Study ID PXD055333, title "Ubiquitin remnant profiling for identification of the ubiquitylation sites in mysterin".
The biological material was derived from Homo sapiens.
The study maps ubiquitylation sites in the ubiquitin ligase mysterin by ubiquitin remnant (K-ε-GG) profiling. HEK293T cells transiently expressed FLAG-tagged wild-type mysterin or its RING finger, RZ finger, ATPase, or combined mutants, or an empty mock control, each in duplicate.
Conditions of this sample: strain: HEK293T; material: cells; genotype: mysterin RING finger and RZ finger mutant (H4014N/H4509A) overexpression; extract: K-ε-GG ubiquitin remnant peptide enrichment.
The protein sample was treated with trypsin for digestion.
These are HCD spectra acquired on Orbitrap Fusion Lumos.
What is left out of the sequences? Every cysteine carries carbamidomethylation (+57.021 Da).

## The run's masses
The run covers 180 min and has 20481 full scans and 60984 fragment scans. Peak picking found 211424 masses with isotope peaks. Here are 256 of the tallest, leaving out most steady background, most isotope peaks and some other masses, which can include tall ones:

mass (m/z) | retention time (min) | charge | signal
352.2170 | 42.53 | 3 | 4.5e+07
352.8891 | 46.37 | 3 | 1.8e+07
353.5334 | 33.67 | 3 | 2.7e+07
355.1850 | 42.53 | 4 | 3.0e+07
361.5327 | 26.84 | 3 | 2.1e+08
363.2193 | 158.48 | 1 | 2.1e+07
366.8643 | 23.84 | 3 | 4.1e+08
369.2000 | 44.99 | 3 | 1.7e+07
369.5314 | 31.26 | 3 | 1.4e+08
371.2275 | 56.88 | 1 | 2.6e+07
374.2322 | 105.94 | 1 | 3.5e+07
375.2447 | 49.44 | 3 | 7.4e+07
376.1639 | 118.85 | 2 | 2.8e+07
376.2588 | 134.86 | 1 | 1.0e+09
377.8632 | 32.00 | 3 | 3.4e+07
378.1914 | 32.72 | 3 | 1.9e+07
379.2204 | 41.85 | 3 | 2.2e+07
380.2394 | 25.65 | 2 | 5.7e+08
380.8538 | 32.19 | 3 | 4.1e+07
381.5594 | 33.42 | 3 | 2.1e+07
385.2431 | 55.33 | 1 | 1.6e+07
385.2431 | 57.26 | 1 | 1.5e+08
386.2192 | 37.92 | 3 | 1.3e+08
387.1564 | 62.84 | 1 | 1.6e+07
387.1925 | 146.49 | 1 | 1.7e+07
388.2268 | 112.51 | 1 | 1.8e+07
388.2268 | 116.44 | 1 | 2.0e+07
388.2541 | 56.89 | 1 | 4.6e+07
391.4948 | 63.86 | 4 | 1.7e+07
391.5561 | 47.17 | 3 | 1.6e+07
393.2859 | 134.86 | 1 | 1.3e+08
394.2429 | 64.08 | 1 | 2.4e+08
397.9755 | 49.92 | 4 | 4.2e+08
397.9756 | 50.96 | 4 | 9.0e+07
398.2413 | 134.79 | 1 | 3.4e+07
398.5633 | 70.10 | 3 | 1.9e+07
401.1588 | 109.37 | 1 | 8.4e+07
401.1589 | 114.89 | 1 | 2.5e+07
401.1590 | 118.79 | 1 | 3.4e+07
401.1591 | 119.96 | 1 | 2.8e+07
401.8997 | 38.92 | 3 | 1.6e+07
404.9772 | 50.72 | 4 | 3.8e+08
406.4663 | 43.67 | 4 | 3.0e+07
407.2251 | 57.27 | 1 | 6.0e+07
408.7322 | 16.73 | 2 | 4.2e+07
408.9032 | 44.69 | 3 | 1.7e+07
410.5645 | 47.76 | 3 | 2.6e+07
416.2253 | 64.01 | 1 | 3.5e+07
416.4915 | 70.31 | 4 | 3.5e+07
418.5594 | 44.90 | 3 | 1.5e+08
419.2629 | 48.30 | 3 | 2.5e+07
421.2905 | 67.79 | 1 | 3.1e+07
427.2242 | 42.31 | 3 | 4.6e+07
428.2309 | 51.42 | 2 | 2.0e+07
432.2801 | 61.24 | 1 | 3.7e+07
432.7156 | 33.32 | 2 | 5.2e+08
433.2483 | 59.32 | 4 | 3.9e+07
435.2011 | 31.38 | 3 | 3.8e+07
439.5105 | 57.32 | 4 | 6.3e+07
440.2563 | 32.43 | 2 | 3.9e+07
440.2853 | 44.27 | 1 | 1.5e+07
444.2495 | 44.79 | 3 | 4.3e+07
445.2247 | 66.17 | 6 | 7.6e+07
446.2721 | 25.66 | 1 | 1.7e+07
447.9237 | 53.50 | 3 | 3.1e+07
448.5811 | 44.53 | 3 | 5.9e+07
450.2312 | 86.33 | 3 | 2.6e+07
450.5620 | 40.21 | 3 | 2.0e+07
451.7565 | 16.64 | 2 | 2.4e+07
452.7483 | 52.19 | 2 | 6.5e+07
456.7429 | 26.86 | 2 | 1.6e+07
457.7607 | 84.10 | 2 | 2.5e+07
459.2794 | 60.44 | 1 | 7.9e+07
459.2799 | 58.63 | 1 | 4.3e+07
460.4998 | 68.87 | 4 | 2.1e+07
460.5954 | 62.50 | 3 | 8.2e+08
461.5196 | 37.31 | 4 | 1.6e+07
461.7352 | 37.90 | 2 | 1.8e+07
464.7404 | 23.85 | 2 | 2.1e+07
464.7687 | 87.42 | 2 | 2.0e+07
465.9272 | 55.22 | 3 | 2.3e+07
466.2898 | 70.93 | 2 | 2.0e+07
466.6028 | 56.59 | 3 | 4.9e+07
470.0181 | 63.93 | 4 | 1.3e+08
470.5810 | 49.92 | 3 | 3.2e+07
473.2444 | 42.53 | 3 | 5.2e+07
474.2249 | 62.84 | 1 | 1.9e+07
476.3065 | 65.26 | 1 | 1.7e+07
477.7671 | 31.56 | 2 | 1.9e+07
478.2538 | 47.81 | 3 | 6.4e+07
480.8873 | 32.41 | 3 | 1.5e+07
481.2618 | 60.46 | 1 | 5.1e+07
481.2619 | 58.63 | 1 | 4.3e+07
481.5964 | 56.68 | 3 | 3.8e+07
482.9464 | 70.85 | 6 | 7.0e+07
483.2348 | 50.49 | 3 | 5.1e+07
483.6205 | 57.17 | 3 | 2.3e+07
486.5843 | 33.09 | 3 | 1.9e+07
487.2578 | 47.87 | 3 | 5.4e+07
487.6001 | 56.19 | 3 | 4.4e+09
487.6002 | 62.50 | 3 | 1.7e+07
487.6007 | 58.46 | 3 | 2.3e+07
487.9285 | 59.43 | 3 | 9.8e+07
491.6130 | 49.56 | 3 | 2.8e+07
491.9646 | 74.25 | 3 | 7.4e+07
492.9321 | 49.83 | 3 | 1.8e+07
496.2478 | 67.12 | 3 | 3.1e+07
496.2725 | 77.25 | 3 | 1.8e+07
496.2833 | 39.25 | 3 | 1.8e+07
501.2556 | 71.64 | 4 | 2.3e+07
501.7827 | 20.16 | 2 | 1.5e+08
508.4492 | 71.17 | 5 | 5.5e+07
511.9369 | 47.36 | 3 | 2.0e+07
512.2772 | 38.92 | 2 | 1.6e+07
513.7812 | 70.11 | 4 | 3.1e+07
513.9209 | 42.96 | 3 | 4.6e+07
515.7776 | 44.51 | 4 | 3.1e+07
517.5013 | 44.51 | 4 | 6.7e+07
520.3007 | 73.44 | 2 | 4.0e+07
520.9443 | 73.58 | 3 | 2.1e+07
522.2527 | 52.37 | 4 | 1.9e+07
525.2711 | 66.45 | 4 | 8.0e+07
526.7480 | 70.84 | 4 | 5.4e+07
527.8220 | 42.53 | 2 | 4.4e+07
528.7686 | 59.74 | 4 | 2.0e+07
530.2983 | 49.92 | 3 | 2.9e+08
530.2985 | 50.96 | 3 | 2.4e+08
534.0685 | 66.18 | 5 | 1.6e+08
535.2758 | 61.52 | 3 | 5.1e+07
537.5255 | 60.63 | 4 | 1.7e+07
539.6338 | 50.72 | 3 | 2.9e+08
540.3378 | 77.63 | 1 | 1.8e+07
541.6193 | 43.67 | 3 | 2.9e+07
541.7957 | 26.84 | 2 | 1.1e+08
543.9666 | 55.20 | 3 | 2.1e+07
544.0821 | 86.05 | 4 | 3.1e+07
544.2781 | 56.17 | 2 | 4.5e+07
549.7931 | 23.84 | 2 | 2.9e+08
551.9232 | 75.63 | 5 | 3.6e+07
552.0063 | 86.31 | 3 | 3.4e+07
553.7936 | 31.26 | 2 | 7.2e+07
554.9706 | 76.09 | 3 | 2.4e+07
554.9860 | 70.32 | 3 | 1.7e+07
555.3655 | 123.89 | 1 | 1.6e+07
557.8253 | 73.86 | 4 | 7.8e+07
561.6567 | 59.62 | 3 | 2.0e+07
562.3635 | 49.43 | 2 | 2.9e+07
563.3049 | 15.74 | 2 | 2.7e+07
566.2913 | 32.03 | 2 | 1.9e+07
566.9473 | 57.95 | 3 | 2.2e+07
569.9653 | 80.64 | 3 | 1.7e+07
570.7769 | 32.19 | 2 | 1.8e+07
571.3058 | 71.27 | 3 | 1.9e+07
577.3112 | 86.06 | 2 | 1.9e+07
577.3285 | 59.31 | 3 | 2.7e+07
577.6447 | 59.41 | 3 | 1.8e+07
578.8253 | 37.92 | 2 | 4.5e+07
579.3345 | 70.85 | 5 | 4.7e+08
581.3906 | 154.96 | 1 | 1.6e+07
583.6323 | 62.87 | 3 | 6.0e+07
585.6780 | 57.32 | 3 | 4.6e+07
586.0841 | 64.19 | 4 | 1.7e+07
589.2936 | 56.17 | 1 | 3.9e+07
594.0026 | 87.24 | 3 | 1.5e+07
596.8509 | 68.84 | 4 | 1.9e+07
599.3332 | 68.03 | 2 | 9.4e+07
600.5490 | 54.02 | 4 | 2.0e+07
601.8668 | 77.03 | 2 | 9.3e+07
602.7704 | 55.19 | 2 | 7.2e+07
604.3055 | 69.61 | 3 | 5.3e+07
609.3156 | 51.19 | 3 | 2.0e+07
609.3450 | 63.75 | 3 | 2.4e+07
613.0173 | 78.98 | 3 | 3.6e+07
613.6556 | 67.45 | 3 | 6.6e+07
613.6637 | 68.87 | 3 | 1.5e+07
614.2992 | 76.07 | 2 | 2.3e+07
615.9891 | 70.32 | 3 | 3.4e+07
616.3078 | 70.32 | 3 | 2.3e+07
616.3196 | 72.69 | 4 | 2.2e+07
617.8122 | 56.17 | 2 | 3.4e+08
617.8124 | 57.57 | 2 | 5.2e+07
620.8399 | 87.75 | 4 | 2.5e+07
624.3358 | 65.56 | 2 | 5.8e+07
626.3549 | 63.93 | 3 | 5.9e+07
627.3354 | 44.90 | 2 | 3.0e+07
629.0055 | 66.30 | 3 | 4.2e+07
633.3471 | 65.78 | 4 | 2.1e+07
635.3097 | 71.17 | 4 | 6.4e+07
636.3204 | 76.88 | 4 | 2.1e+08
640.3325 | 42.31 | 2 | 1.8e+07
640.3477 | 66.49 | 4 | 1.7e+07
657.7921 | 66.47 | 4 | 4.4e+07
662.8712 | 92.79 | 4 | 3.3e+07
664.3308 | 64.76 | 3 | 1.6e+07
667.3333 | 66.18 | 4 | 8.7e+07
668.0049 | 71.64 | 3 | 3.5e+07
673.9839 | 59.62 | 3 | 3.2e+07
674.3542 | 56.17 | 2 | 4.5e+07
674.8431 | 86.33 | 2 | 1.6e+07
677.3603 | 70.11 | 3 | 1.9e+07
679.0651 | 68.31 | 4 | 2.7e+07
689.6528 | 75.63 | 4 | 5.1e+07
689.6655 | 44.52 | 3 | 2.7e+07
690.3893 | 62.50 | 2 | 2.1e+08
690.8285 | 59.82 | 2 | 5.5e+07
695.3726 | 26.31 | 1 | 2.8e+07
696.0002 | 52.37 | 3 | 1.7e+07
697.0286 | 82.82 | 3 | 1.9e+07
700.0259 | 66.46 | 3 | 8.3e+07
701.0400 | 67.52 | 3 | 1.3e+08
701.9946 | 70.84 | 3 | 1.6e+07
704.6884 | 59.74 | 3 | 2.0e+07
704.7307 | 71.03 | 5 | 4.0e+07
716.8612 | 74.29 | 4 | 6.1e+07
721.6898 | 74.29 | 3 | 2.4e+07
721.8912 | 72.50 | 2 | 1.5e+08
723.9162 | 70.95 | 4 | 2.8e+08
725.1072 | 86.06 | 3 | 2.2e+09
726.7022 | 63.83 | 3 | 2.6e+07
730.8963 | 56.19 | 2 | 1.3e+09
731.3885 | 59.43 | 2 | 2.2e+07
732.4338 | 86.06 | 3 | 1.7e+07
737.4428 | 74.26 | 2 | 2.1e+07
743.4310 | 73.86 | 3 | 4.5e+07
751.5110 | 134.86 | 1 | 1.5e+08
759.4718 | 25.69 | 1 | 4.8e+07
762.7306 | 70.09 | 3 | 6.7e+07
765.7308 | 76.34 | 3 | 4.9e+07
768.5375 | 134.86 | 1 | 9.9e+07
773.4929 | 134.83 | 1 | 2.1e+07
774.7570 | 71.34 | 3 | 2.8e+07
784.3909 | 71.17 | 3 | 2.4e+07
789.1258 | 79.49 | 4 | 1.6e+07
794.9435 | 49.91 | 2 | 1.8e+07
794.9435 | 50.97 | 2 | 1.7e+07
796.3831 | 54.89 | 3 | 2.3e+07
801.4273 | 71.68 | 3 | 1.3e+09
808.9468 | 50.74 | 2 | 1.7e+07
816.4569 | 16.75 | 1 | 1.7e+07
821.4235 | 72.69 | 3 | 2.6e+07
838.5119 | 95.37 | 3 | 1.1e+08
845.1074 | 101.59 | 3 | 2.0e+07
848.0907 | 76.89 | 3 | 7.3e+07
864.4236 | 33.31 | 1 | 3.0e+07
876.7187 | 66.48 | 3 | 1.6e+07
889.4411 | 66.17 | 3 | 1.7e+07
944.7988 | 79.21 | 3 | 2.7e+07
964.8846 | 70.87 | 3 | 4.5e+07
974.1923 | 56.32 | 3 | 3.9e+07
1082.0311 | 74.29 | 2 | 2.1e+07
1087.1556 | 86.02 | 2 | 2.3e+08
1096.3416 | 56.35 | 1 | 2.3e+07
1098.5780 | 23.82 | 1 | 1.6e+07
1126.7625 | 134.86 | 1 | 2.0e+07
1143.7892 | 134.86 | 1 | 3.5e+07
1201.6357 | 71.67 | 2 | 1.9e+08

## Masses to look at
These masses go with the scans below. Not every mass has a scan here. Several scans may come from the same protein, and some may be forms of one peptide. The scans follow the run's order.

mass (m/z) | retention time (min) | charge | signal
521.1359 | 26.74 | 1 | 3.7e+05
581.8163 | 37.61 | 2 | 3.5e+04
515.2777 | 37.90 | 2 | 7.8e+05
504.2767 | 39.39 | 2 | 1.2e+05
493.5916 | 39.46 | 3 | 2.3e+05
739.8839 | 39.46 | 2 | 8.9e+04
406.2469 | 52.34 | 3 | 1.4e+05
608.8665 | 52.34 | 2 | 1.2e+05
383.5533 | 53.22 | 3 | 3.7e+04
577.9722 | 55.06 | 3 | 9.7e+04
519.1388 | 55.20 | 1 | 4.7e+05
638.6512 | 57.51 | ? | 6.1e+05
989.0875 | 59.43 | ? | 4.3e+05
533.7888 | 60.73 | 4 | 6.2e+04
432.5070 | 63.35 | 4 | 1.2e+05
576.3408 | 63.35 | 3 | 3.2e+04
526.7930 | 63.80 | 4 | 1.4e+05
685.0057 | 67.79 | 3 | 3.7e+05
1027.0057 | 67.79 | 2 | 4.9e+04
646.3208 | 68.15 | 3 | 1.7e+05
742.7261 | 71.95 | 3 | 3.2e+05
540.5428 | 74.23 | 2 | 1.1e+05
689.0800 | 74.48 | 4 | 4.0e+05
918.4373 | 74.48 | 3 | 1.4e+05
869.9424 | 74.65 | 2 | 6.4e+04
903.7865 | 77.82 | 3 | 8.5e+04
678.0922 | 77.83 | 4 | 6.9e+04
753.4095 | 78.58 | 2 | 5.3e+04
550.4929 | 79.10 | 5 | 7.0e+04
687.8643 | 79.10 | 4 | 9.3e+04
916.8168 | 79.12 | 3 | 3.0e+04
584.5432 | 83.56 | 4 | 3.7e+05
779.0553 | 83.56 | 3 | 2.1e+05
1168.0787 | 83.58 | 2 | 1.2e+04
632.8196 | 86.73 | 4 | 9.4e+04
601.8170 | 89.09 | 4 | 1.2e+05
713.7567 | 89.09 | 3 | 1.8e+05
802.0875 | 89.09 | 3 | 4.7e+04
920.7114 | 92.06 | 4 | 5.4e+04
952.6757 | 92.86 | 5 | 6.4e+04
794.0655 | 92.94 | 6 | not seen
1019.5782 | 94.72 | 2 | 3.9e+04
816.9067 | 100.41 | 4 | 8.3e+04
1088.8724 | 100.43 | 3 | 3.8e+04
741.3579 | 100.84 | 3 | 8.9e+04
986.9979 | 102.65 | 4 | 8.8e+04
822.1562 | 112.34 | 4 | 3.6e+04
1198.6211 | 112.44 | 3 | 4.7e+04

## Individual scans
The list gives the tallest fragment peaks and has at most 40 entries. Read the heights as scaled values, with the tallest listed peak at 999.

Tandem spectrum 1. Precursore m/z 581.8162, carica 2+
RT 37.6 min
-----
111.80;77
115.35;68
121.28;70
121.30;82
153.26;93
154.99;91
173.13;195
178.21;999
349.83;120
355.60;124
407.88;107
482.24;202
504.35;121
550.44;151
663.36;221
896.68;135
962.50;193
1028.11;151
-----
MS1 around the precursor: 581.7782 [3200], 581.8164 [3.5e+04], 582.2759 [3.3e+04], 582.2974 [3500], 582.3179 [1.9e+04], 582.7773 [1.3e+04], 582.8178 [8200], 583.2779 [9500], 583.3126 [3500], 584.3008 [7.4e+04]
Ions assigned:
- 663.36: y6
- 962.50: y8 +GK[+114.0429]
- 173.13: a2
Best candidate: SIGK[+114.0429]TMVQGK (confidence 0.55)
Protein: Probable E3 ubiquitin-protein ligase HERC1 (HERC1, Q15751), if the peptide is right

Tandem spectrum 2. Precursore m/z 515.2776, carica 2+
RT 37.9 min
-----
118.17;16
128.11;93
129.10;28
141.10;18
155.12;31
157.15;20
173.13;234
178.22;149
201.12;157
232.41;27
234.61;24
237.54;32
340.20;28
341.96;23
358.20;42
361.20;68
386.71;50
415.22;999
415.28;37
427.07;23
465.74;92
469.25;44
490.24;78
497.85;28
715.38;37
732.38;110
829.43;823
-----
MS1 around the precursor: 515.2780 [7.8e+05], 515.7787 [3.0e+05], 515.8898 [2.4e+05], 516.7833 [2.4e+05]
Ions assigned:
- 361.20: y2 +WR
- 490.24: y3 +E
- 732.38: y4 +K[+114.0429]
- 829.43: y5 +P
- 415.22: y5²⁺
- 465.74: y6²⁺ +T
- 201.12: b2 +VT
- 173.13: a2
- 340.20: internal-PK[+114.0429]
Best candidate: VTPK[+114.0429]EWR (confidence 0.99)
Protein: Cytochrome c oxidase subunit 7B, mitochondrial (COX7B, P24311)

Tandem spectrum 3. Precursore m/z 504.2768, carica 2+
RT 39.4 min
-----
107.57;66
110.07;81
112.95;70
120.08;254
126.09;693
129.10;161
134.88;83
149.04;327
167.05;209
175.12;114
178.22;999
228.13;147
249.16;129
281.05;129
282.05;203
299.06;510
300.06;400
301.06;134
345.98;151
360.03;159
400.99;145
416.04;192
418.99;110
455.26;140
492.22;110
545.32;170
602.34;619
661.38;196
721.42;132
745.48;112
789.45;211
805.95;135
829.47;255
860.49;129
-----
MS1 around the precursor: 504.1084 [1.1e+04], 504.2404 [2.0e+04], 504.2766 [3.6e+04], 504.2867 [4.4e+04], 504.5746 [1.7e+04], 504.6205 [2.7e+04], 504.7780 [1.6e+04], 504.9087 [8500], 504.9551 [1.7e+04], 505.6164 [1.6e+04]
Ions assigned:
- 175.12: y1 +R
- 661.38: y4 +K[+114.0429]ML
- 789.45: y5 +Q
- 860.49: y6 +A
- 120.08: imm(F)
Best candidate: FAQK[+114.0429]MLR (confidence 0.90)
Protein: Large ribosomal subunit protein uL30 (RPL7, P18124)

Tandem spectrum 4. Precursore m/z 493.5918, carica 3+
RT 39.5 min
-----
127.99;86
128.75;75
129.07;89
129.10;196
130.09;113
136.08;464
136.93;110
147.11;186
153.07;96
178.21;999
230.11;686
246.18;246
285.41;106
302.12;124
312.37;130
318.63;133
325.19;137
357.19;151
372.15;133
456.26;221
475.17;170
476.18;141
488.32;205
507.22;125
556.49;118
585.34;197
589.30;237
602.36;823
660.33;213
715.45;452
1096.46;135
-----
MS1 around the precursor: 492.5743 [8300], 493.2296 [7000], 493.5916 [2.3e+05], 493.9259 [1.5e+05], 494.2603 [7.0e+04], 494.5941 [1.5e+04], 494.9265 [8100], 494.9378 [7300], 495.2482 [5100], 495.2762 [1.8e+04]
Ions assigned:
- 147.11: y1 +K
- 246.18: y2 +V
- 488.32: y3 +K[+114.0429]
- 602.36: y4 +N
- 715.45: y5 +I
- 230.11: b2 +TQ
- 507.22: b4 +YN
- 129.10: y1-H2O
- 130.09: y1-NH3
- 585.34: y4-NH3
- 357.19: internal-NK[+114.0429]
- 456.26: internal-NK[+114.0429]V
- 136.08: imm(Y)
Best candidate: TQYNEQINK[+114.0429]VK (confidence 0.99)
Protein: E3 ubiquitin-protein ligase DZIP3 (DZIP3, Q86Y13)

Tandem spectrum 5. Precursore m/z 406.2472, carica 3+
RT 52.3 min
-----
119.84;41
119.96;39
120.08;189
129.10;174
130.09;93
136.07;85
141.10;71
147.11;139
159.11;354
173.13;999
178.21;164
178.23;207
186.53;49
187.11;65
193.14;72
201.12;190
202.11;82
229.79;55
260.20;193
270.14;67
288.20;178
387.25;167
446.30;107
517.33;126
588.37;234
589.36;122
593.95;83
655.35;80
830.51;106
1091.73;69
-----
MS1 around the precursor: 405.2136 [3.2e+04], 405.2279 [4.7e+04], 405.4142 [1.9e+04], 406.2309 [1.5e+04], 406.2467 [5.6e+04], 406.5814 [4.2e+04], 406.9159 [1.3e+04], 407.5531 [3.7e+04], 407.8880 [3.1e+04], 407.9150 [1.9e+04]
Ions assigned:
- 147.11: y1 +K
- 260.20: y2 +L
- 446.30: y4 +SV
- 517.33: y5 +A
- 588.37: y6 +A
- 830.51: y7 +K[+114.0429]
- 201.12: b2 +SL
- 129.10: y1-H2O
- 130.09: y1-NH3
- 270.14: b3-H2O
- 173.13: a2
- 159.11: internal-SV-CO
- 187.11: internal-SV
Best candidate: SLSVK[+114.0429]AASVLK (confidence 0.99)
Protein: Protein kinase C iota type (PRKCI, P41743)

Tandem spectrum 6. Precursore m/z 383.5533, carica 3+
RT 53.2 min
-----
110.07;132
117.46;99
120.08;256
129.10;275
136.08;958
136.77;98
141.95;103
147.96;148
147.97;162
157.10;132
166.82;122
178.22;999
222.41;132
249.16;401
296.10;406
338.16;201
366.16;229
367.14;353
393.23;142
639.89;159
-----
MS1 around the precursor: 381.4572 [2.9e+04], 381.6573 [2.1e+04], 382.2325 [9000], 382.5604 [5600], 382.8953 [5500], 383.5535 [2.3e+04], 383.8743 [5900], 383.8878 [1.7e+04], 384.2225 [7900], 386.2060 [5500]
Ions assigned: nothing assigned
Best candidate: not identified

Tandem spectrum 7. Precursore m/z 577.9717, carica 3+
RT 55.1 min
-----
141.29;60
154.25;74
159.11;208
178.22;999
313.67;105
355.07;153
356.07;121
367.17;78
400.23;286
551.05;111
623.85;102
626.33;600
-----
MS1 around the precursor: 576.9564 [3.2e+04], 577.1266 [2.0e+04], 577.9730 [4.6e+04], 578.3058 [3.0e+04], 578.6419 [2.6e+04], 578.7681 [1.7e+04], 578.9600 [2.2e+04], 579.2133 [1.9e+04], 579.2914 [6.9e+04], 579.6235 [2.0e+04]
Ions assigned:
- 400.23: y4
- 626.33: y6 +PE
- 313.67: y6²⁺
- 159.11: a2
Best candidate: SVSSK[+114.0429]VYQLPEPGAR (confidence 0.60)
Protein: Kelch-like protein 26 (KLHL26, Q53HC5), if the peptide is right

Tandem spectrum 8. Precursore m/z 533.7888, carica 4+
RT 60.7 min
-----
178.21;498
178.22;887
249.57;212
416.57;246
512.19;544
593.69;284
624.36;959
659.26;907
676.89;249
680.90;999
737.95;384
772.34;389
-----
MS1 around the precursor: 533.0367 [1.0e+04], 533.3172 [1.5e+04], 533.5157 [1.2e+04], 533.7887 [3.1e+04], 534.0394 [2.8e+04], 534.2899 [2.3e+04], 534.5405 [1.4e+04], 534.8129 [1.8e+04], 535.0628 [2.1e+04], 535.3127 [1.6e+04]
Ions assigned:
- 624.36: y11²⁺
- 416.57: y11³⁺
- 680.90: y12²⁺ +I
- 512.19: b4
- 659.26: b5 +F
- 772.34: b6 +L
Best candidate: HDVCFLITVRPTKPYGTK (confidence 0.60)
Protein: RNA helicase aquarius (AQR, O60306), if the peptide is right

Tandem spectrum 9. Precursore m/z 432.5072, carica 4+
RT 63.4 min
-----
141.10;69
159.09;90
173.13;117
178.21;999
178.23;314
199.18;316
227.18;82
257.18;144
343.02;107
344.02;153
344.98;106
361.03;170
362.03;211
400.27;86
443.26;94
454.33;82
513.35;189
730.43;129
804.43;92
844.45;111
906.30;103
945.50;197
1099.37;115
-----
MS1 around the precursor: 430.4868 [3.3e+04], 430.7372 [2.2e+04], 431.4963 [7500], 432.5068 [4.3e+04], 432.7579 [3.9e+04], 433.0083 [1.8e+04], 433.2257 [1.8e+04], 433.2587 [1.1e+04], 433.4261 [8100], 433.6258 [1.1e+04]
Ions assigned:
- 400.27: y3 +RPK
- 513.35: y4 +I
- 257.18: y4²⁺
- 844.45: y7 +DTD
- 945.50: y8 +T
- 227.18: b2 +LI
- 199.18: a2
- 443.26: internal-SLK[+114.0429]
Best candidate: LISLK[+114.0429]ITDTDIRPK (confidence 0.90)
Protein: E3 ubiquitin-protein ligase DZIP3 (DZIP3, Q86Y13)

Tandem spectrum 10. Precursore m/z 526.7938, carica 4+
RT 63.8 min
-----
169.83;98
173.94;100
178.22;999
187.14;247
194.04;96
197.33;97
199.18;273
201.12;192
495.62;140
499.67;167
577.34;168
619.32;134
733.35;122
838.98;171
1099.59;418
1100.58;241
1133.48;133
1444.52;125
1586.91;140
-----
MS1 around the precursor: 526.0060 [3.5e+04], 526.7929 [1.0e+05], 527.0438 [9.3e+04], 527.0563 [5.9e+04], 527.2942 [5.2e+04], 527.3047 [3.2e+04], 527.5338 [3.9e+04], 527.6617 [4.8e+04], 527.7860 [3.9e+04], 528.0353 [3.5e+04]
Ions assigned: nothing assigned
Best candidate: unknown

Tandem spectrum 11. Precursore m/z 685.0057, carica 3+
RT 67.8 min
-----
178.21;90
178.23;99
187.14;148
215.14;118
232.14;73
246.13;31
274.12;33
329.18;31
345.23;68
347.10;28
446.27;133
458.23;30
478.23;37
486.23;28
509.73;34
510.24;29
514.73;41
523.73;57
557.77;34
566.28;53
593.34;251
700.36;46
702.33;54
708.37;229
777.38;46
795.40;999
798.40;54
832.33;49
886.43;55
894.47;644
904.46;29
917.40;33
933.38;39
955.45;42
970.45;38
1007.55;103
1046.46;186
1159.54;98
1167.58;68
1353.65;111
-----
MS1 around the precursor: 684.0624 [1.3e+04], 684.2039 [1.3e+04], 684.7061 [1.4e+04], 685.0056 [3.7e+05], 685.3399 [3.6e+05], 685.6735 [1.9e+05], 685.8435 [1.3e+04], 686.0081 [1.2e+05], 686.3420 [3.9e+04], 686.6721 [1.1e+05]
Ions assigned:
- 232.14: y2 +GR
- 345.23: y3 +I
- 446.27: y4 +T
- 593.34: y5 +F
- 708.37: y6 +D
- 795.40: y7 +S
- 894.47: y8 +V
- 1007.55: y9 +I
- 1167.58: y10 +C
- 1353.65: y12 +GE
- 798.40: y13²⁺ +K[+114.0429]
- 970.45: y16²⁺ +TNE
- 215.14: b2 +IT
- 329.18: b3 +N
- 458.23: b4 +E
- 700.36: b5 +K[+114.0429]
- 886.43: b7 +GE
- 1046.46: b8 +C
- 523.73: b8²⁺
- 1159.54: b9 +I
- 777.38: y7-H2O
- 514.73: b8-H2O²⁺
- 187.14: a2
- 246.13: internal-CI-CO
- 274.12: internal-CI
- 347.10: internal-GEC
- 486.23: internal-NEK[+114.0429]
Best candidate: ITNEK[+114.0429]GECIVSDFTIGR (confidence 0.99)
Protein: Nuclear pore complex protein Nup98-Nup96 (NUP98, P52948)

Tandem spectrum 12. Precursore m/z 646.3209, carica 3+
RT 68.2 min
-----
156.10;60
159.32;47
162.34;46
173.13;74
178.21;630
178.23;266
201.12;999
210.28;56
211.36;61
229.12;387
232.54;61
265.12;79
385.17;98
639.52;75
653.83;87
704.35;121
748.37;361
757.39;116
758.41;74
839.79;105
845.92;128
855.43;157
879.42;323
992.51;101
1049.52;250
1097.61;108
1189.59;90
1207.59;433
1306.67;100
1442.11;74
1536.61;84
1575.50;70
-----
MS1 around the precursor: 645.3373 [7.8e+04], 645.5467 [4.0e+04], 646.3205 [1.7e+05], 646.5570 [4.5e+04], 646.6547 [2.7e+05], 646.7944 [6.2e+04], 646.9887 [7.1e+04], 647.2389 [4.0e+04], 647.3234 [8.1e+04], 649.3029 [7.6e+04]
Ions assigned:
- 748.37: y6
- 879.42: y7 +M
- 992.51: y8 +I
- 1049.52: y9 +G
- 1207.59: y11 +GT
- 1306.67: y12 +V
- 653.83: y12²⁺
- 704.35: y13²⁺ +T
- 229.12: b2 +DI
- 1189.59: b12
- 845.92: y16-H2O²⁺
- 201.12: a2
Best candidate: DIATETVGTGIMGK[+114.0429]MGNK (confidence 0.65); DIATETVGTGIMGKMGNK[+114.0429] (confidence 0.25)
Protein: Inositol polyphosphate 5-phosphatase OCRL (OCRL, Q01968)

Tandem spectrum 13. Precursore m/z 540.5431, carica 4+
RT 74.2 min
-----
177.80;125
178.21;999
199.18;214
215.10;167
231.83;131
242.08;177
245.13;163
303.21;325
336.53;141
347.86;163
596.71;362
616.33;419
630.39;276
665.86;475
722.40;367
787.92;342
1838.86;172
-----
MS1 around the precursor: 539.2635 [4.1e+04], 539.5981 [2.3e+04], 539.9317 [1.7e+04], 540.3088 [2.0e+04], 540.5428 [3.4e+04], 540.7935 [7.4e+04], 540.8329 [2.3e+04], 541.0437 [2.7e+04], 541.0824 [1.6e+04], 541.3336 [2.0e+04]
Ions assigned:
- 303.21: y2 +KR
- 616.33: y10²⁺
- 665.86: y11²⁺ +V
- 722.40: y12²⁺ +L
- 787.92: y13²⁺ +M
- 242.08: b3-H2O
- 215.10: internal-DV
- 245.13: internal-IM
Best candidate: GSDVIIMLVGNK[+114.0429]TDLADKR (confidence 0.90)
Protein: Ras-related protein Rab-6B (RAB6B, Q9NRW1) (or a close relative)

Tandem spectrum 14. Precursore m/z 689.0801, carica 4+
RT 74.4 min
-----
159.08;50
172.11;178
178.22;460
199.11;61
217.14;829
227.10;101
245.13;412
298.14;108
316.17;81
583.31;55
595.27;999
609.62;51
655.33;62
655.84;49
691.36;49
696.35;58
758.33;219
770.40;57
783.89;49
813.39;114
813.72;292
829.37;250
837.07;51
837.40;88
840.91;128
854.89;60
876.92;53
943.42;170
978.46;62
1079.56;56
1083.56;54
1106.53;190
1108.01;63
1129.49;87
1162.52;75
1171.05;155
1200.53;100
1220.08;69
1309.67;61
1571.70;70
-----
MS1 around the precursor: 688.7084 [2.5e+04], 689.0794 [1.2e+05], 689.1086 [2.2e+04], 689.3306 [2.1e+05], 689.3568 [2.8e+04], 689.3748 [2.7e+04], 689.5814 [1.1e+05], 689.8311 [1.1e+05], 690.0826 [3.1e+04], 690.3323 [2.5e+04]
Ions assigned:
- 595.27: y4
- 298.14: y4²⁺
- 758.33: y5 +Y
- 829.37: y6 +A
- 943.42: y7 +N
- 1129.49: y8 +W
- 1200.53: y9 +A
- 1571.70: y11 +EK[+114.0429]
- 854.89: y12²⁺ +H
- 1106.53: y17²⁺
- 1171.05: y18²⁺ +E
- 813.39: y19³⁺ +P
- 837.07: y20³⁺ +A
- 245.13: b2 +MI
- 316.17: b3 +A
- 1162.52: y18-NH3²⁺
- 217.14: a2
- 199.11: internal-PE-CO
- 227.10: internal-PE
- 583.31: internal-PEGSLV
- 813.72: y19³⁺+i
- 837.40: y20³⁺+i
Best candidate: MIAPEGSLVFHEK[+114.0429]AWNAYPYCR (confidence 0.99)
Protein: Phosphatidylinositol transfer protein beta isoform (PITPNB, P48739)

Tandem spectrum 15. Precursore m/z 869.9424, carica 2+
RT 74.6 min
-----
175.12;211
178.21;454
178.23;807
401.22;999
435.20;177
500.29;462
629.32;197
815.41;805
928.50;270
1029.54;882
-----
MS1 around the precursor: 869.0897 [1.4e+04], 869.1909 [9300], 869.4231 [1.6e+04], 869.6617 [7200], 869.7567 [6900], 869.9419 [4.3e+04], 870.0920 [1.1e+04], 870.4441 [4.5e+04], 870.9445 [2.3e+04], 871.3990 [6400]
Ions assigned:
- 175.12: y1 +R
- 401.22: y3 +PE
- 500.29: y4 +V
- 629.32: y5 +E
- 815.41: y6 +W
- 928.50: y7 +I
- 1029.54: y8 +T
Best candidate: [-17.0265]-QELNK[+114.0429]TIWEVPER (confidence 0.99)
Protein: Mitogen-activated protein kinase 14 (MAPK14, Q16539)

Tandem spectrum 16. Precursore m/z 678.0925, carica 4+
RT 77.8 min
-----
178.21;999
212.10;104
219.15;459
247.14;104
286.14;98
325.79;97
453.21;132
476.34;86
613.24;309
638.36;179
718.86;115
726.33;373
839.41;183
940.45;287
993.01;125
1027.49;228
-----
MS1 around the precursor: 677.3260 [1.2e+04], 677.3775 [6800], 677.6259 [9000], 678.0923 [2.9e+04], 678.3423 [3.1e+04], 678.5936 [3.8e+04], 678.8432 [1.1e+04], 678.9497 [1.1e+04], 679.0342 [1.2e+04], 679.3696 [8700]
Ions assigned:
- 453.21: y3 +YDR
- 613.24: y4 +C
- 726.33: y5 +L
- 839.41: y6 +L
- 940.45: y7 +T
- 1027.49: y8 +S
- 247.14: b2 +FV
- 219.15: a2
- 212.10: internal-PN
Best candidate: FVELVHQQK[+114.0429]TPNFSTLLCYDR (confidence 0.90)
Protein: THO complex subunit 2 (THOC2, Q8NI27)

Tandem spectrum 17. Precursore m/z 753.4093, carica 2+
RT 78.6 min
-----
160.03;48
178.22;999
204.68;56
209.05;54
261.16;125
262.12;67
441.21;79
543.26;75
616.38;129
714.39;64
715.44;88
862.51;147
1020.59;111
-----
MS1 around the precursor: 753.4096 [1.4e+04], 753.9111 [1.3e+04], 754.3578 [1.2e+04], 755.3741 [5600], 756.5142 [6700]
Ions assigned:
- 261.16: y2 +NK
- 616.38: y4 +K[+114.0429]L
- 715.44: y5 +V
- 862.51: y6 +F
- 1020.59: y8 +GT
- 543.26: b5
Best candidate: [-17.0265]-QIFNGTFVK[+114.0429]LNK (confidence 0.95)
Protein: Large ribosomal subunit protein uL30 (RPL7, P18124)

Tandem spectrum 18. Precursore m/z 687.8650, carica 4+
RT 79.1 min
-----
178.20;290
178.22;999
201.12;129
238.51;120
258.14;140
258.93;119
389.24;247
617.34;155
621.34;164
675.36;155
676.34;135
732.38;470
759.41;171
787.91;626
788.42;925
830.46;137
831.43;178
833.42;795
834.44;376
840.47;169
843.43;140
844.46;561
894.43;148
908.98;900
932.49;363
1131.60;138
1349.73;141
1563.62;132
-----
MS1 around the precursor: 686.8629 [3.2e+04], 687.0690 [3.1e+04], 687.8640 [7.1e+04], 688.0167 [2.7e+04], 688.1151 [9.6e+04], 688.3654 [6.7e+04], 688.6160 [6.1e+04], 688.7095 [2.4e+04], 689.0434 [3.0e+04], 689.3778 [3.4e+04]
Ions assigned:
- 389.24: y3 +LEK
- 732.38: y6 +DEV
- 833.42: y7 +T
- 932.49: y8 +V
- 201.12: b2 +IS
- 840.47: b6
- 1349.73: b10
- 675.36: b10²⁺
- 759.41: b12²⁺ +PA
- 787.91: b13²⁺ +G
- 844.46: b14²⁺ +L
- 908.98: b15²⁺ +E
- 258.14: y2-H2O
- 788.42: b13²⁺+i
Best candidate: ISFHLK[+114.0429]HPQFPAGLEVTDEVLEK (confidence 0.90)
Protein: Huntingtin-interacting protein 1-related protein (HIP1R, O75146)

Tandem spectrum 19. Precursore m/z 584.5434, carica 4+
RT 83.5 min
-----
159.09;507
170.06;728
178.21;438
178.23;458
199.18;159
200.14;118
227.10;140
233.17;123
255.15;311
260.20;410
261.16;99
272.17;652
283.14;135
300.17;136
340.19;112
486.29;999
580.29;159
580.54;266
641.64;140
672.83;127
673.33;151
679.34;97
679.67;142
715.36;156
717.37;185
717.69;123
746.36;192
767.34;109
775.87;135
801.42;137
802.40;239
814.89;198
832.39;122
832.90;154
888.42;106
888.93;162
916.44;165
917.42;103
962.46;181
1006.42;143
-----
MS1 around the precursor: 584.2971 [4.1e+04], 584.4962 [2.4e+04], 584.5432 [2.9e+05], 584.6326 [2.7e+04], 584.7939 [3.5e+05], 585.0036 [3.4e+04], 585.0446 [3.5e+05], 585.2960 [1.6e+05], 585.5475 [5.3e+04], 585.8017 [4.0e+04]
Ions assigned:
- 260.20: y2 +LK
- 486.29: y4 +PE
- 715.36: y6 +ND
- 802.40: y7 +S
- 916.44: y8 +N
- 672.83: y12²⁺
- 746.36: y13²⁺ +F
- 814.89: y14²⁺ +H
- 888.42: y15²⁺ +F
- 641.64: y16³⁺ +F
- 679.34: y17³⁺ +L
- 300.17: b2 +WL
- 272.17: a2
- 580.29: prec-NH3⁴⁺
- 227.10: internal-PE
- 233.17: internal-LF-CO
- 261.16: internal-LF
- 340.19: internal-PEL
- 159.09: imm(W)
- 580.54: prec-NH3⁴⁺+i
- 673.33: y12²⁺+i
- 679.67: y17³⁺+i
- 888.93: y15²⁺+i
Best candidate: WLLFFHFGKNENSNDPELK (confidence 0.99)
Protein: DnaJ homolog subfamily C member 10 (DNAJC10, Q8IXB1)

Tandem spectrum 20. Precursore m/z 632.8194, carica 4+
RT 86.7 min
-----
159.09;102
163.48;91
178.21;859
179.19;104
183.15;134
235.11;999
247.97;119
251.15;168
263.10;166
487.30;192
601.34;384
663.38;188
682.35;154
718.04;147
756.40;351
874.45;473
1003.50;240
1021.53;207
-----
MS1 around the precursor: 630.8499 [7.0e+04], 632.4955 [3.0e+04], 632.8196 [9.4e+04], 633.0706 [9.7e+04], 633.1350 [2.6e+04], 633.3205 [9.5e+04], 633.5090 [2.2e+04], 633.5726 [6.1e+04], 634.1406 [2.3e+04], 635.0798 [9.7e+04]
Ions assigned:
- 487.30: y4
- 601.34: y5 +N
- 874.45: y7 +CL
- 1003.50: y8 +E
- 263.10: b2 +DF
- 235.11: a2
- 251.15: internal-LH
Best candidate: DFGLLHLEQTEK[+114.0429]ECLNQLAR (confidence 0.90)
Protein: E3 ubiquitin-protein ligase DZIP3 (DZIP3, Q86Y13)

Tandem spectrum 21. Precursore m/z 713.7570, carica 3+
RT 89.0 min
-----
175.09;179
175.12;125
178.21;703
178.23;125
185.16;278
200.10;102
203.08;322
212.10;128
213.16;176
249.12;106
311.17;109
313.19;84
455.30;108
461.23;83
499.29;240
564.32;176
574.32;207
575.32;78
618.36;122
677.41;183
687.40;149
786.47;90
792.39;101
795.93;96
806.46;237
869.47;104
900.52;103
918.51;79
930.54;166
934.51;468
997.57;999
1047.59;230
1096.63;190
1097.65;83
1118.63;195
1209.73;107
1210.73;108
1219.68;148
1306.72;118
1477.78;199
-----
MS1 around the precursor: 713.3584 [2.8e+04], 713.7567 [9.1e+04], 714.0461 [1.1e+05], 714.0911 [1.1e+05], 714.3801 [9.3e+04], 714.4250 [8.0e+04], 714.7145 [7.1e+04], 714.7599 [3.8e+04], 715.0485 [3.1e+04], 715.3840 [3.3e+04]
Ions assigned:
- 461.23: y4
- 574.32: y5 +L
- 687.40: y6 +L
- 786.47: y7 +V
- 900.52: y8 +N
- 997.57: y9 +P
- 499.29: y9²⁺
- 1096.63: y10 +V
- 1209.73: y11 +I
- 213.16: b2 +LV
- 930.54: b7
- 677.41: b11²⁺
- 185.16: a2
- 311.17: internal-VPN
- 313.19: internal-AQL
- 455.30: internal-K[+114.0429]IV
- 618.36: internal-YK[+114.0429]IV
- 1210.73: y11+i
Best candidate: LVAQLYK[+114.0429]IVPNVLLEQGK (confidence 0.99)
Protein: Citrate synthase, mitochondrial (CS, O75390)

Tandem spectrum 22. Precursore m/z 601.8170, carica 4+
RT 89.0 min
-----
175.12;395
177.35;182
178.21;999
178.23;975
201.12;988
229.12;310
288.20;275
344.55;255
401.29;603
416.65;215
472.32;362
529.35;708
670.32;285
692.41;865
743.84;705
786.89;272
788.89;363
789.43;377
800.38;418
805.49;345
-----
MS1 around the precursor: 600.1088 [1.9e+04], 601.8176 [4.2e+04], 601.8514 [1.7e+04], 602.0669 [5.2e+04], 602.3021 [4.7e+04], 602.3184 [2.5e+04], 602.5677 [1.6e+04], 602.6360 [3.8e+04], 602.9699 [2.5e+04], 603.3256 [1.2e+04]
Ions assigned:
- 175.12: y1 +R
- 288.20: y2 +L
- 401.29: y3 +I
- 529.35: y4 +Q
- 692.41: y5 +Y
- 805.49: y6 +I
- 670.32: b10²⁺
- 743.84: b11²⁺ +F
- 800.38: b12²⁺ +L
Best candidate: CQK[+114.0429]LTDDHVQFLIYQILR (confidence 0.90)
Protein: Mitogen-activated protein kinase 14 (MAPK14, Q16539)

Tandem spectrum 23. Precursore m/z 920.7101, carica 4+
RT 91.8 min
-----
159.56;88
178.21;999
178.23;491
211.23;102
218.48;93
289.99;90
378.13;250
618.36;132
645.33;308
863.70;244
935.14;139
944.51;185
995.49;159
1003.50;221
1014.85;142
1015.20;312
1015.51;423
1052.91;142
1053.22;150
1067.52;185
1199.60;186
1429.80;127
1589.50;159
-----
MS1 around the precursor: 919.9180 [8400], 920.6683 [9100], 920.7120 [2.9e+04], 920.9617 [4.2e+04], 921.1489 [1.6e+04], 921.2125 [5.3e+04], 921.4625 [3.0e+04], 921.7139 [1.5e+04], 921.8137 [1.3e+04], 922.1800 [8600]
Ions assigned:
- 645.33: y5
- 1067.52: y9
- 1003.50: y18²⁺
- 1014.85: y25³⁺
- 378.13: b3 +DDF
- 1015.20: y25³⁺+i
Best candidate: DDFFIK[+114.0429]IETWHKPDLGTLENVHGLDPNTWK (confidence 0.35); DDFFIKIETWHK[+114.0429]PDLGTLENVHGLDPNTWK (confidence 0.25)
Protein: Phosphatidylinositol transfer protein beta isoform (PITPNB, P48739), if the peptide is right

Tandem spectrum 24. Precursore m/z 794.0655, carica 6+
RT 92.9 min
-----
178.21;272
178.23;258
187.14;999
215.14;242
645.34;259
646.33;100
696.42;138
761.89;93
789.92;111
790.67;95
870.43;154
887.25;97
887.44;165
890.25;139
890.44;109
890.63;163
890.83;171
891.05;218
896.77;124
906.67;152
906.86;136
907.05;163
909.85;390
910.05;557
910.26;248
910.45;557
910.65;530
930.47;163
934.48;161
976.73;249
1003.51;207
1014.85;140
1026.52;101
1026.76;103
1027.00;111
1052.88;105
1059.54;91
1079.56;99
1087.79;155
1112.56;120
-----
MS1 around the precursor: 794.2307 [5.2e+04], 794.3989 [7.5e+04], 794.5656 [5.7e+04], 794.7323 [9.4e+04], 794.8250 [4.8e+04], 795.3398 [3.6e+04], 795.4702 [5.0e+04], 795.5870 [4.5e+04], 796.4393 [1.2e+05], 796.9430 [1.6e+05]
Ions assigned:
- 645.34: y5
- 930.47: y8 +GLD
- 761.89: y13²⁺
- 1003.51: y18²⁺
- 215.14: b2 +TI
- 187.14: a2
Best candidate: TIVTNEYMK[+114.0429]DDFFIKIETWHKPDLGTLENVHGLDPNTWK (confidence 0.35); TIVTNEYMKDDFFIK[+114.0429]IETWHKPDLGTLENVHGLDPNTWK (confidence 0.15); TIVTNEYMKDDFFIKIETWHK[+114.0429]PDLGTLENVHGLDPNTWK (confidence 0.10)
Protein: Phosphatidylinositol transfer protein beta isoform (PITPNB, P48739), if the peptide is right

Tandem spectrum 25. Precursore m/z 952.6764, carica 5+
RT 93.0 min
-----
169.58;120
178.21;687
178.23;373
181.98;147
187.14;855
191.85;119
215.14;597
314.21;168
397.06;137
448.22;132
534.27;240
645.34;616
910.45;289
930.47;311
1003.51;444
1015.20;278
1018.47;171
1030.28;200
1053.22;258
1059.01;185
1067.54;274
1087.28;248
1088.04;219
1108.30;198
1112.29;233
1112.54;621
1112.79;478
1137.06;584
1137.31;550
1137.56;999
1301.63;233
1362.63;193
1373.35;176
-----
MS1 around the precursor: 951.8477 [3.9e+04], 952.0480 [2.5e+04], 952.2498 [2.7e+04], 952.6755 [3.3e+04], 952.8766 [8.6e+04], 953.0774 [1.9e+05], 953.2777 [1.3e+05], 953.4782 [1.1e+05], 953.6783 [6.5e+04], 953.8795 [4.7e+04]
Ions assigned:
- 645.34: y5
- 930.47: y8 +GLD
- 1067.54: y9 +H
- 534.27: y9²⁺
- 1003.51: y18²⁺
- 215.14: b2 +TI
- 314.21: b3 +V
- 187.14: a2
Best candidate: TIVTNEYMK[+114.0429]DDFFIKIETWHKPDLGTLENVHGLDPNTWK (confidence 0.35); TIVTNEYMKDDFFIK[+114.0429]IETWHKPDLGTLENVHGLDPNTWK (confidence 0.15); TIVTNEYMKDDFFIKIETWHK[+114.0429]PDLGTLENVHGLDPNTWK (confidence 0.10)
Protein: Phosphatidylinositol transfer protein beta isoform (PITPNB, P48739), if the peptide is right

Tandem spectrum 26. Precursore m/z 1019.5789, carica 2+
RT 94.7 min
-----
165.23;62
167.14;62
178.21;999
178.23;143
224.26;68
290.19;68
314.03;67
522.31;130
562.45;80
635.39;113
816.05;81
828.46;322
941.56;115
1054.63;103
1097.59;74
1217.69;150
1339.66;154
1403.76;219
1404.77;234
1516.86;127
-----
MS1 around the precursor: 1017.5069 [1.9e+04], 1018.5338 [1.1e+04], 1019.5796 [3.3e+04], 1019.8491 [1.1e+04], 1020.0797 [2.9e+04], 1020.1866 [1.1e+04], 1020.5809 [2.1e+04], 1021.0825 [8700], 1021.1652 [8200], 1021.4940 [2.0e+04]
Ions assigned:
- 828.46: y8
- 941.56: y9 +L
- 1054.63: y10 +L
- 1217.69: y11 +Y
- 1403.76: y12 +W
- 1516.86: y13 +L
- 522.31: b5
- 635.39: b6 +L
- 1404.77: y12+i
Best candidate: SLAIHLWYLLPPTASISR (confidence 0.90)
Protein: Nuclear pore complex protein Nup98-Nup96 (NUP98, P52948)

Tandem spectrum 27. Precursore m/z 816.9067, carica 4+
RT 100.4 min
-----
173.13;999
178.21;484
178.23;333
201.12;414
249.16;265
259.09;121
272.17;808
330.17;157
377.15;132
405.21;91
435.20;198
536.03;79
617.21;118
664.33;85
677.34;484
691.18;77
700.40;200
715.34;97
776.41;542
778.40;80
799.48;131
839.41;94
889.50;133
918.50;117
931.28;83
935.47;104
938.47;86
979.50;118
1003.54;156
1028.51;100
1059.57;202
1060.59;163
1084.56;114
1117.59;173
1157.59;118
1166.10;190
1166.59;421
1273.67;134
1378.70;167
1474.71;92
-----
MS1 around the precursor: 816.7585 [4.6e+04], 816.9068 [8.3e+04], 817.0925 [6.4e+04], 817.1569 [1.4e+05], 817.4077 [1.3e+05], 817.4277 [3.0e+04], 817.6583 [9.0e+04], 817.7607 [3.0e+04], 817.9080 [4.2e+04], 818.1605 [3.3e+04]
Ions assigned:
- 435.20: y3 +CQK
- 677.34: y4 +K[+114.0429]
- 776.41: y5 +V
- 889.50: y6 +I
- 1003.54: y7 +N
- 1117.59: y8 +N
- 1084.56: y18²⁺
- 1166.10: y19²⁺ +Y
- 201.12: b2 +SL
- 330.17: b3 +E
- 1157.59: y19-NH3²⁺
- 173.13: a2
- 377.15: internal-FND
- 1166.59: y19²⁺+i
Best candidate: SLEEFNDVYLVTHLMGADLNNIVK[+114.0429]CQK (confidence 0.90)
Protein: Mitogen-activated protein kinase 14 (MAPK14, Q16539)

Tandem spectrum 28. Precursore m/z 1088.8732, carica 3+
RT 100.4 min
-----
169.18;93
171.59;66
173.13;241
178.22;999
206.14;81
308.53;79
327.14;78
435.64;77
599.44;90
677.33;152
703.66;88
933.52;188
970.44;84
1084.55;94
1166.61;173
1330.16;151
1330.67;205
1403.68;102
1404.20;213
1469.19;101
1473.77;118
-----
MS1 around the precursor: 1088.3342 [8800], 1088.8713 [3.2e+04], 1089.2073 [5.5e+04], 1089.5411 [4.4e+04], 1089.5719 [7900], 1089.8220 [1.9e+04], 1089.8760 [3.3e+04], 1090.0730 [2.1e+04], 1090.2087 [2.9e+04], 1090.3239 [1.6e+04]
Ions assigned:
- 677.33: y4
- 1473.77: y12
- 1084.55: y18²⁺
- 1330.16: y22²⁺
- 173.13: a2
Best candidate: SLEEFNDVYLVTHLMGADLNNIVK[+114.0429]CQK (confidence 0.55)
Protein: Mitogen-activated protein kinase 14 (MAPK14, Q16539), if the peptide is right

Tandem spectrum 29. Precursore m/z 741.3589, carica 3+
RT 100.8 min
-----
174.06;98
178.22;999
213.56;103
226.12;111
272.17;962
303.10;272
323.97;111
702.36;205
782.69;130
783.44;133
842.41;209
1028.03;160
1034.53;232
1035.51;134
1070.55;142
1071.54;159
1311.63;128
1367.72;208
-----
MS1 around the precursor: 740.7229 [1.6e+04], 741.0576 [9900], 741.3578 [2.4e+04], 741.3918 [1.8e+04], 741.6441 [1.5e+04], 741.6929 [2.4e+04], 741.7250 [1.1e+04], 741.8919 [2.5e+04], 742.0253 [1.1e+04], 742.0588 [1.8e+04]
Ions assigned:
- 272.17: y2 +PR
- 702.36: y6
- 174.06: b1 +[+42.0106]-M
- 303.10: b2 +E
Best candidate: [+42.0106]-MELSESVQK[+114.0429]GFQMLADPR (confidence 0.60)
Protein: COMM domain-containing protein 3 (COMMD3, Q9UBI1), if the peptide is right

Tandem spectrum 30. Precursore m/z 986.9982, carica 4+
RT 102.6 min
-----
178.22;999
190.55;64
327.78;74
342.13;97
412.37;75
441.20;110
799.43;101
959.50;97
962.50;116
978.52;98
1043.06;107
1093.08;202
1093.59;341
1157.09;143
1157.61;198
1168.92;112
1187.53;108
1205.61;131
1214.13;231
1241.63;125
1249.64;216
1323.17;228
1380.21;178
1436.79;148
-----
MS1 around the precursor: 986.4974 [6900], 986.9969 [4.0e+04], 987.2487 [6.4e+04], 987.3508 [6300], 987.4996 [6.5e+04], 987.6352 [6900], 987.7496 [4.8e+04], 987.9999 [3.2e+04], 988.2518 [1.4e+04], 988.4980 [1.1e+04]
Ions assigned:
- 1093.08: y17²⁺
- 1157.09: y18²⁺ +Q
- 1214.13: y19²⁺ +N
- 1249.64: y20²⁺ +A
- 1323.17: y21²⁺ +F
- 1168.92: y28³⁺
- 441.20: b4
- 1187.53: b10
- 1205.61: y19-NH3²⁺
- 342.13: internal-PED
- 1093.59: y17²⁺+i
Best candidate: VPEDPTQCFLLFANQTEK[+114.0429]DIILREDLEELQAR (confidence 0.60)
Protein: NADH-cytochrome b5 reductase 1 (CYB5R1, Q9UHQ9), if the peptide is right

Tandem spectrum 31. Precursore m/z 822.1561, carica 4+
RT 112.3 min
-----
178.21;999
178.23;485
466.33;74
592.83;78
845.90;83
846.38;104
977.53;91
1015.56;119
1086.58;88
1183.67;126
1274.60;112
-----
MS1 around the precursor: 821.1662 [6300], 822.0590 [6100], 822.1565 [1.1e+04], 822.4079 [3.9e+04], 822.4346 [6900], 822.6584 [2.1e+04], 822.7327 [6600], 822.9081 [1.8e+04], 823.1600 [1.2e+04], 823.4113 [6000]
Ions assigned:
- 1015.56: y8
- 1086.58: y9 +A
- 1183.67: y10 +P
- 1274.60: b10
- 845.90: b14²⁺
Best candidate: TISHFHYTTWPDFGVPESPASFLNFLFK (confidence 0.60)
Protein: Tyrosine-protein phosphatase non-receptor type 2 (PTPN2, P17706), if the peptide is right

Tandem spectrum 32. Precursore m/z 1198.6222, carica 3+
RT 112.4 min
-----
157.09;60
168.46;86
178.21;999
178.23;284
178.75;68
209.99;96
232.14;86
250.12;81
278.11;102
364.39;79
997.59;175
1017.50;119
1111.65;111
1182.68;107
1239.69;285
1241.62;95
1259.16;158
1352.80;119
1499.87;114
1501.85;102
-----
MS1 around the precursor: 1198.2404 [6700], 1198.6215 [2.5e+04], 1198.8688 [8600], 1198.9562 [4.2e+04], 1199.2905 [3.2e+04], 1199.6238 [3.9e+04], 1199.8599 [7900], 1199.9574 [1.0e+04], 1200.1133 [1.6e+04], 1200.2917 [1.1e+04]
Ions assigned:
- 997.59: y9
- 1111.65: y10 +N
- 1182.68: y11 +A
- 1239.69: y12 +G
- 1352.80: y13 +I
- 1499.87: y14 +F
- 278.11: b2 +NY
- 250.12: a2
Best candidate: NYIQSLTQMPK[+114.0429]MNFANVFIGANPLAVDLLEK (confidence 0.60)
Protein: Mitogen-activated protein kinase 14 (MAPK14, Q16539), if the peptide is right

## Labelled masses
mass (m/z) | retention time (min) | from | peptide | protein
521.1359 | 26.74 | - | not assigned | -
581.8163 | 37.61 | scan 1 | SIGK[+114.0429]TMVQGK (uncertain) | HERC1, if the peptide is right
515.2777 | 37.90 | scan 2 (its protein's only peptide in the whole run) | VTPK[+114.0429]EWR | COX7B (rests on one peptide)
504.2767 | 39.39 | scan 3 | FAQK[+114.0429]MLR | RPL7
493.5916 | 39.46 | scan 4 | TQYNEQINK[+114.0429]VK | DZIP3
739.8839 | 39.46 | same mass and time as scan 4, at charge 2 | TQYNEQINK[+114.0429]VK | DZIP3
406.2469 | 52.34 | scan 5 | SLSVK[+114.0429]AASVLK | PRKCI
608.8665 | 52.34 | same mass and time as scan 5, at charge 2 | SLSVK[+114.0429]AASVLK | PRKCI
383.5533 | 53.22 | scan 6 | not assigned | -
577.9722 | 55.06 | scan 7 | SVSSK[+114.0429]VYQLPEPGAR (uncertain) | KLHL26, if the peptide is right
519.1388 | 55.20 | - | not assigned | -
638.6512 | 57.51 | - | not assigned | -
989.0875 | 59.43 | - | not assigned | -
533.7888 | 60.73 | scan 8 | HDVCFLITVRPTKPYGTK (uncertain) | AQR, if the peptide is right
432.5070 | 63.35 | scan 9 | LISLK[+114.0429]ITDTDIRPK | DZIP3
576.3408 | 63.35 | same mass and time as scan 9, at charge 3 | LISLK[+114.0429]ITDTDIRPK | DZIP3
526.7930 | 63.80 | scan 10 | not assigned | -
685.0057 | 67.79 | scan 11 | ITNEK[+114.0429]GECIVSDFTIGR | NUP98
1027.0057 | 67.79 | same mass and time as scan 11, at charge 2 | ITNEK[+114.0429]GECIVSDFTIGR | NUP98
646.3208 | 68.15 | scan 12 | DIATETVGTGIMGK[+114.0429]MGNK (site uncertain) | OCRL
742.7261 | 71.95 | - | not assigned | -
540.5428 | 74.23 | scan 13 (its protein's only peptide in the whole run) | GSDVIIMLVGNK[+114.0429]TDLADKR | RAB6B (or a close relative) (rests on one peptide)
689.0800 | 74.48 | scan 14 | MIAPEGSLVFHEK[+114.0429]AWNAYPYCR | PITPNB
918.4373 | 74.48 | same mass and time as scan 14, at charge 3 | MIAPEGSLVFHEK[+114.0429]AWNAYPYCR | PITPNB
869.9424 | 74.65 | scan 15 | [-17.0265]-QELNK[+114.0429]TIWEVPER | MAPK14
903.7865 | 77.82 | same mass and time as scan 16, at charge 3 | FVELVHQQK[+114.0429]TPNFSTLLCYDR | THOC2
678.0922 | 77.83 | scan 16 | FVELVHQQK[+114.0429]TPNFSTLLCYDR | THOC2
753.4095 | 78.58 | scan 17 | [-17.0265]-QIFNGTFVK[+114.0429]LNK | RPL7
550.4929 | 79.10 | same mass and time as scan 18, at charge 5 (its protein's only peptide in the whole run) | ISFHLK[+114.0429]HPQFPAGLEVTDEVLEK | HIP1R (rests on one peptide)
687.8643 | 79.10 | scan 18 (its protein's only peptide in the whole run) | ISFHLK[+114.0429]HPQFPAGLEVTDEVLEK | HIP1R (rests on one peptide)
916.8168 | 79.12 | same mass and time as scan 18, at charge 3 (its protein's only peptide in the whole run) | ISFHLK[+114.0429]HPQFPAGLEVTDEVLEK | HIP1R (rests on one peptide)
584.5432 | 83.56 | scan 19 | WLLFFHFGKNENSNDPELK | DNAJC10
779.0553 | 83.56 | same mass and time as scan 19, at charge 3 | WLLFFHFGKNENSNDPELK | DNAJC10
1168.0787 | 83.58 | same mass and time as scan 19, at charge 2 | WLLFFHFGKNENSNDPELK | DNAJC10
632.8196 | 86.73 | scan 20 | DFGLLHLEQTEK[+114.0429]ECLNQLAR | DZIP3
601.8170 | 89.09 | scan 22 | CQK[+114.0429]LTDDHVQFLIYQILR | MAPK14
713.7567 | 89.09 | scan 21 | LVAQLYK[+114.0429]IVPNVLLEQGK | CS
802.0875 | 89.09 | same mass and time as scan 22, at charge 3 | CQK[+114.0429]LTDDHVQFLIYQILR | MAPK14
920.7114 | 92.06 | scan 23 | DDFFIK[+114.0429]IETWHKPDLGTLENVHGLDPNTWK (only a guess) | PITPNB, if the peptide is right
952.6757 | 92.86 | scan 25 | TIVTNEYMK[+114.0429]DDFFIKIETWHKPDLGTLENVHGLDPNTWK (only a guess) | PITPNB, if the peptide is right
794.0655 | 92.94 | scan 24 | TIVTNEYMK[+114.0429]DDFFIKIETWHKPDLGTLENVHGLDPNTWK (only a guess) | PITPNB, if the peptide is right
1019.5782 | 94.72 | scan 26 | SLAIHLWYLLPPTASISR | NUP98
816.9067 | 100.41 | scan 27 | SLEEFNDVYLVTHLMGADLNNIVK[+114.0429]CQK | MAPK14
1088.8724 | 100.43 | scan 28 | SLEEFNDVYLVTHLMGADLNNIVK[+114.0429]CQK (uncertain) | MAPK14, if the peptide is right
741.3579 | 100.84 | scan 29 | [+42.0106]-MELSESVQK[+114.0429]GFQMLADPR (uncertain) | COMMD3, if the peptide is right
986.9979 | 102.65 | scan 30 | VPEDPTQCFLLFANQTEK[+114.0429]DIILREDLEELQAR (uncertain) | CYB5R1, if the peptide is right
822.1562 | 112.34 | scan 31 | TISHFHYTTWPDFGVPESPASFLNFLFK (uncertain) | PTPN2, if the peptide is right
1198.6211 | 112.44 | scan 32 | NYIQSLTQMPK[+114.0429]MNFANVFIGANPLAVDLLEK (uncertain) | MAPK14, if the peptide is right

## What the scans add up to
- Scans 3 and 17: 2 peptides of Large ribosomal subunit protein uL30 (RPL7, P18124). These scans cover residues 37-43 and 116-127 of its 248 residues.
- Scans 4, 9 and 20: 3 peptides of E3 ubiquitin-protein ligase DZIP3 (DZIP3, Q86Y13). These scans cover residues 359-372, 872-891 and 928-938 of its 1208 residues.
- Scans 11 and 26: 2 peptides of Nuclear pore complex protein Nup98-Nup96 (NUP98, P52948). These scans cover residues 753-769 and 1427-1444 of its 1817 residues.
- Scans 15, 22 and 27: 3 peptides of Mitogen-activated protein kinase 14 (MAPK14, Q16539). These scans cover residues 11-23 and 95-136 of its 360 residues. Scans 28 and 32 may belong here too.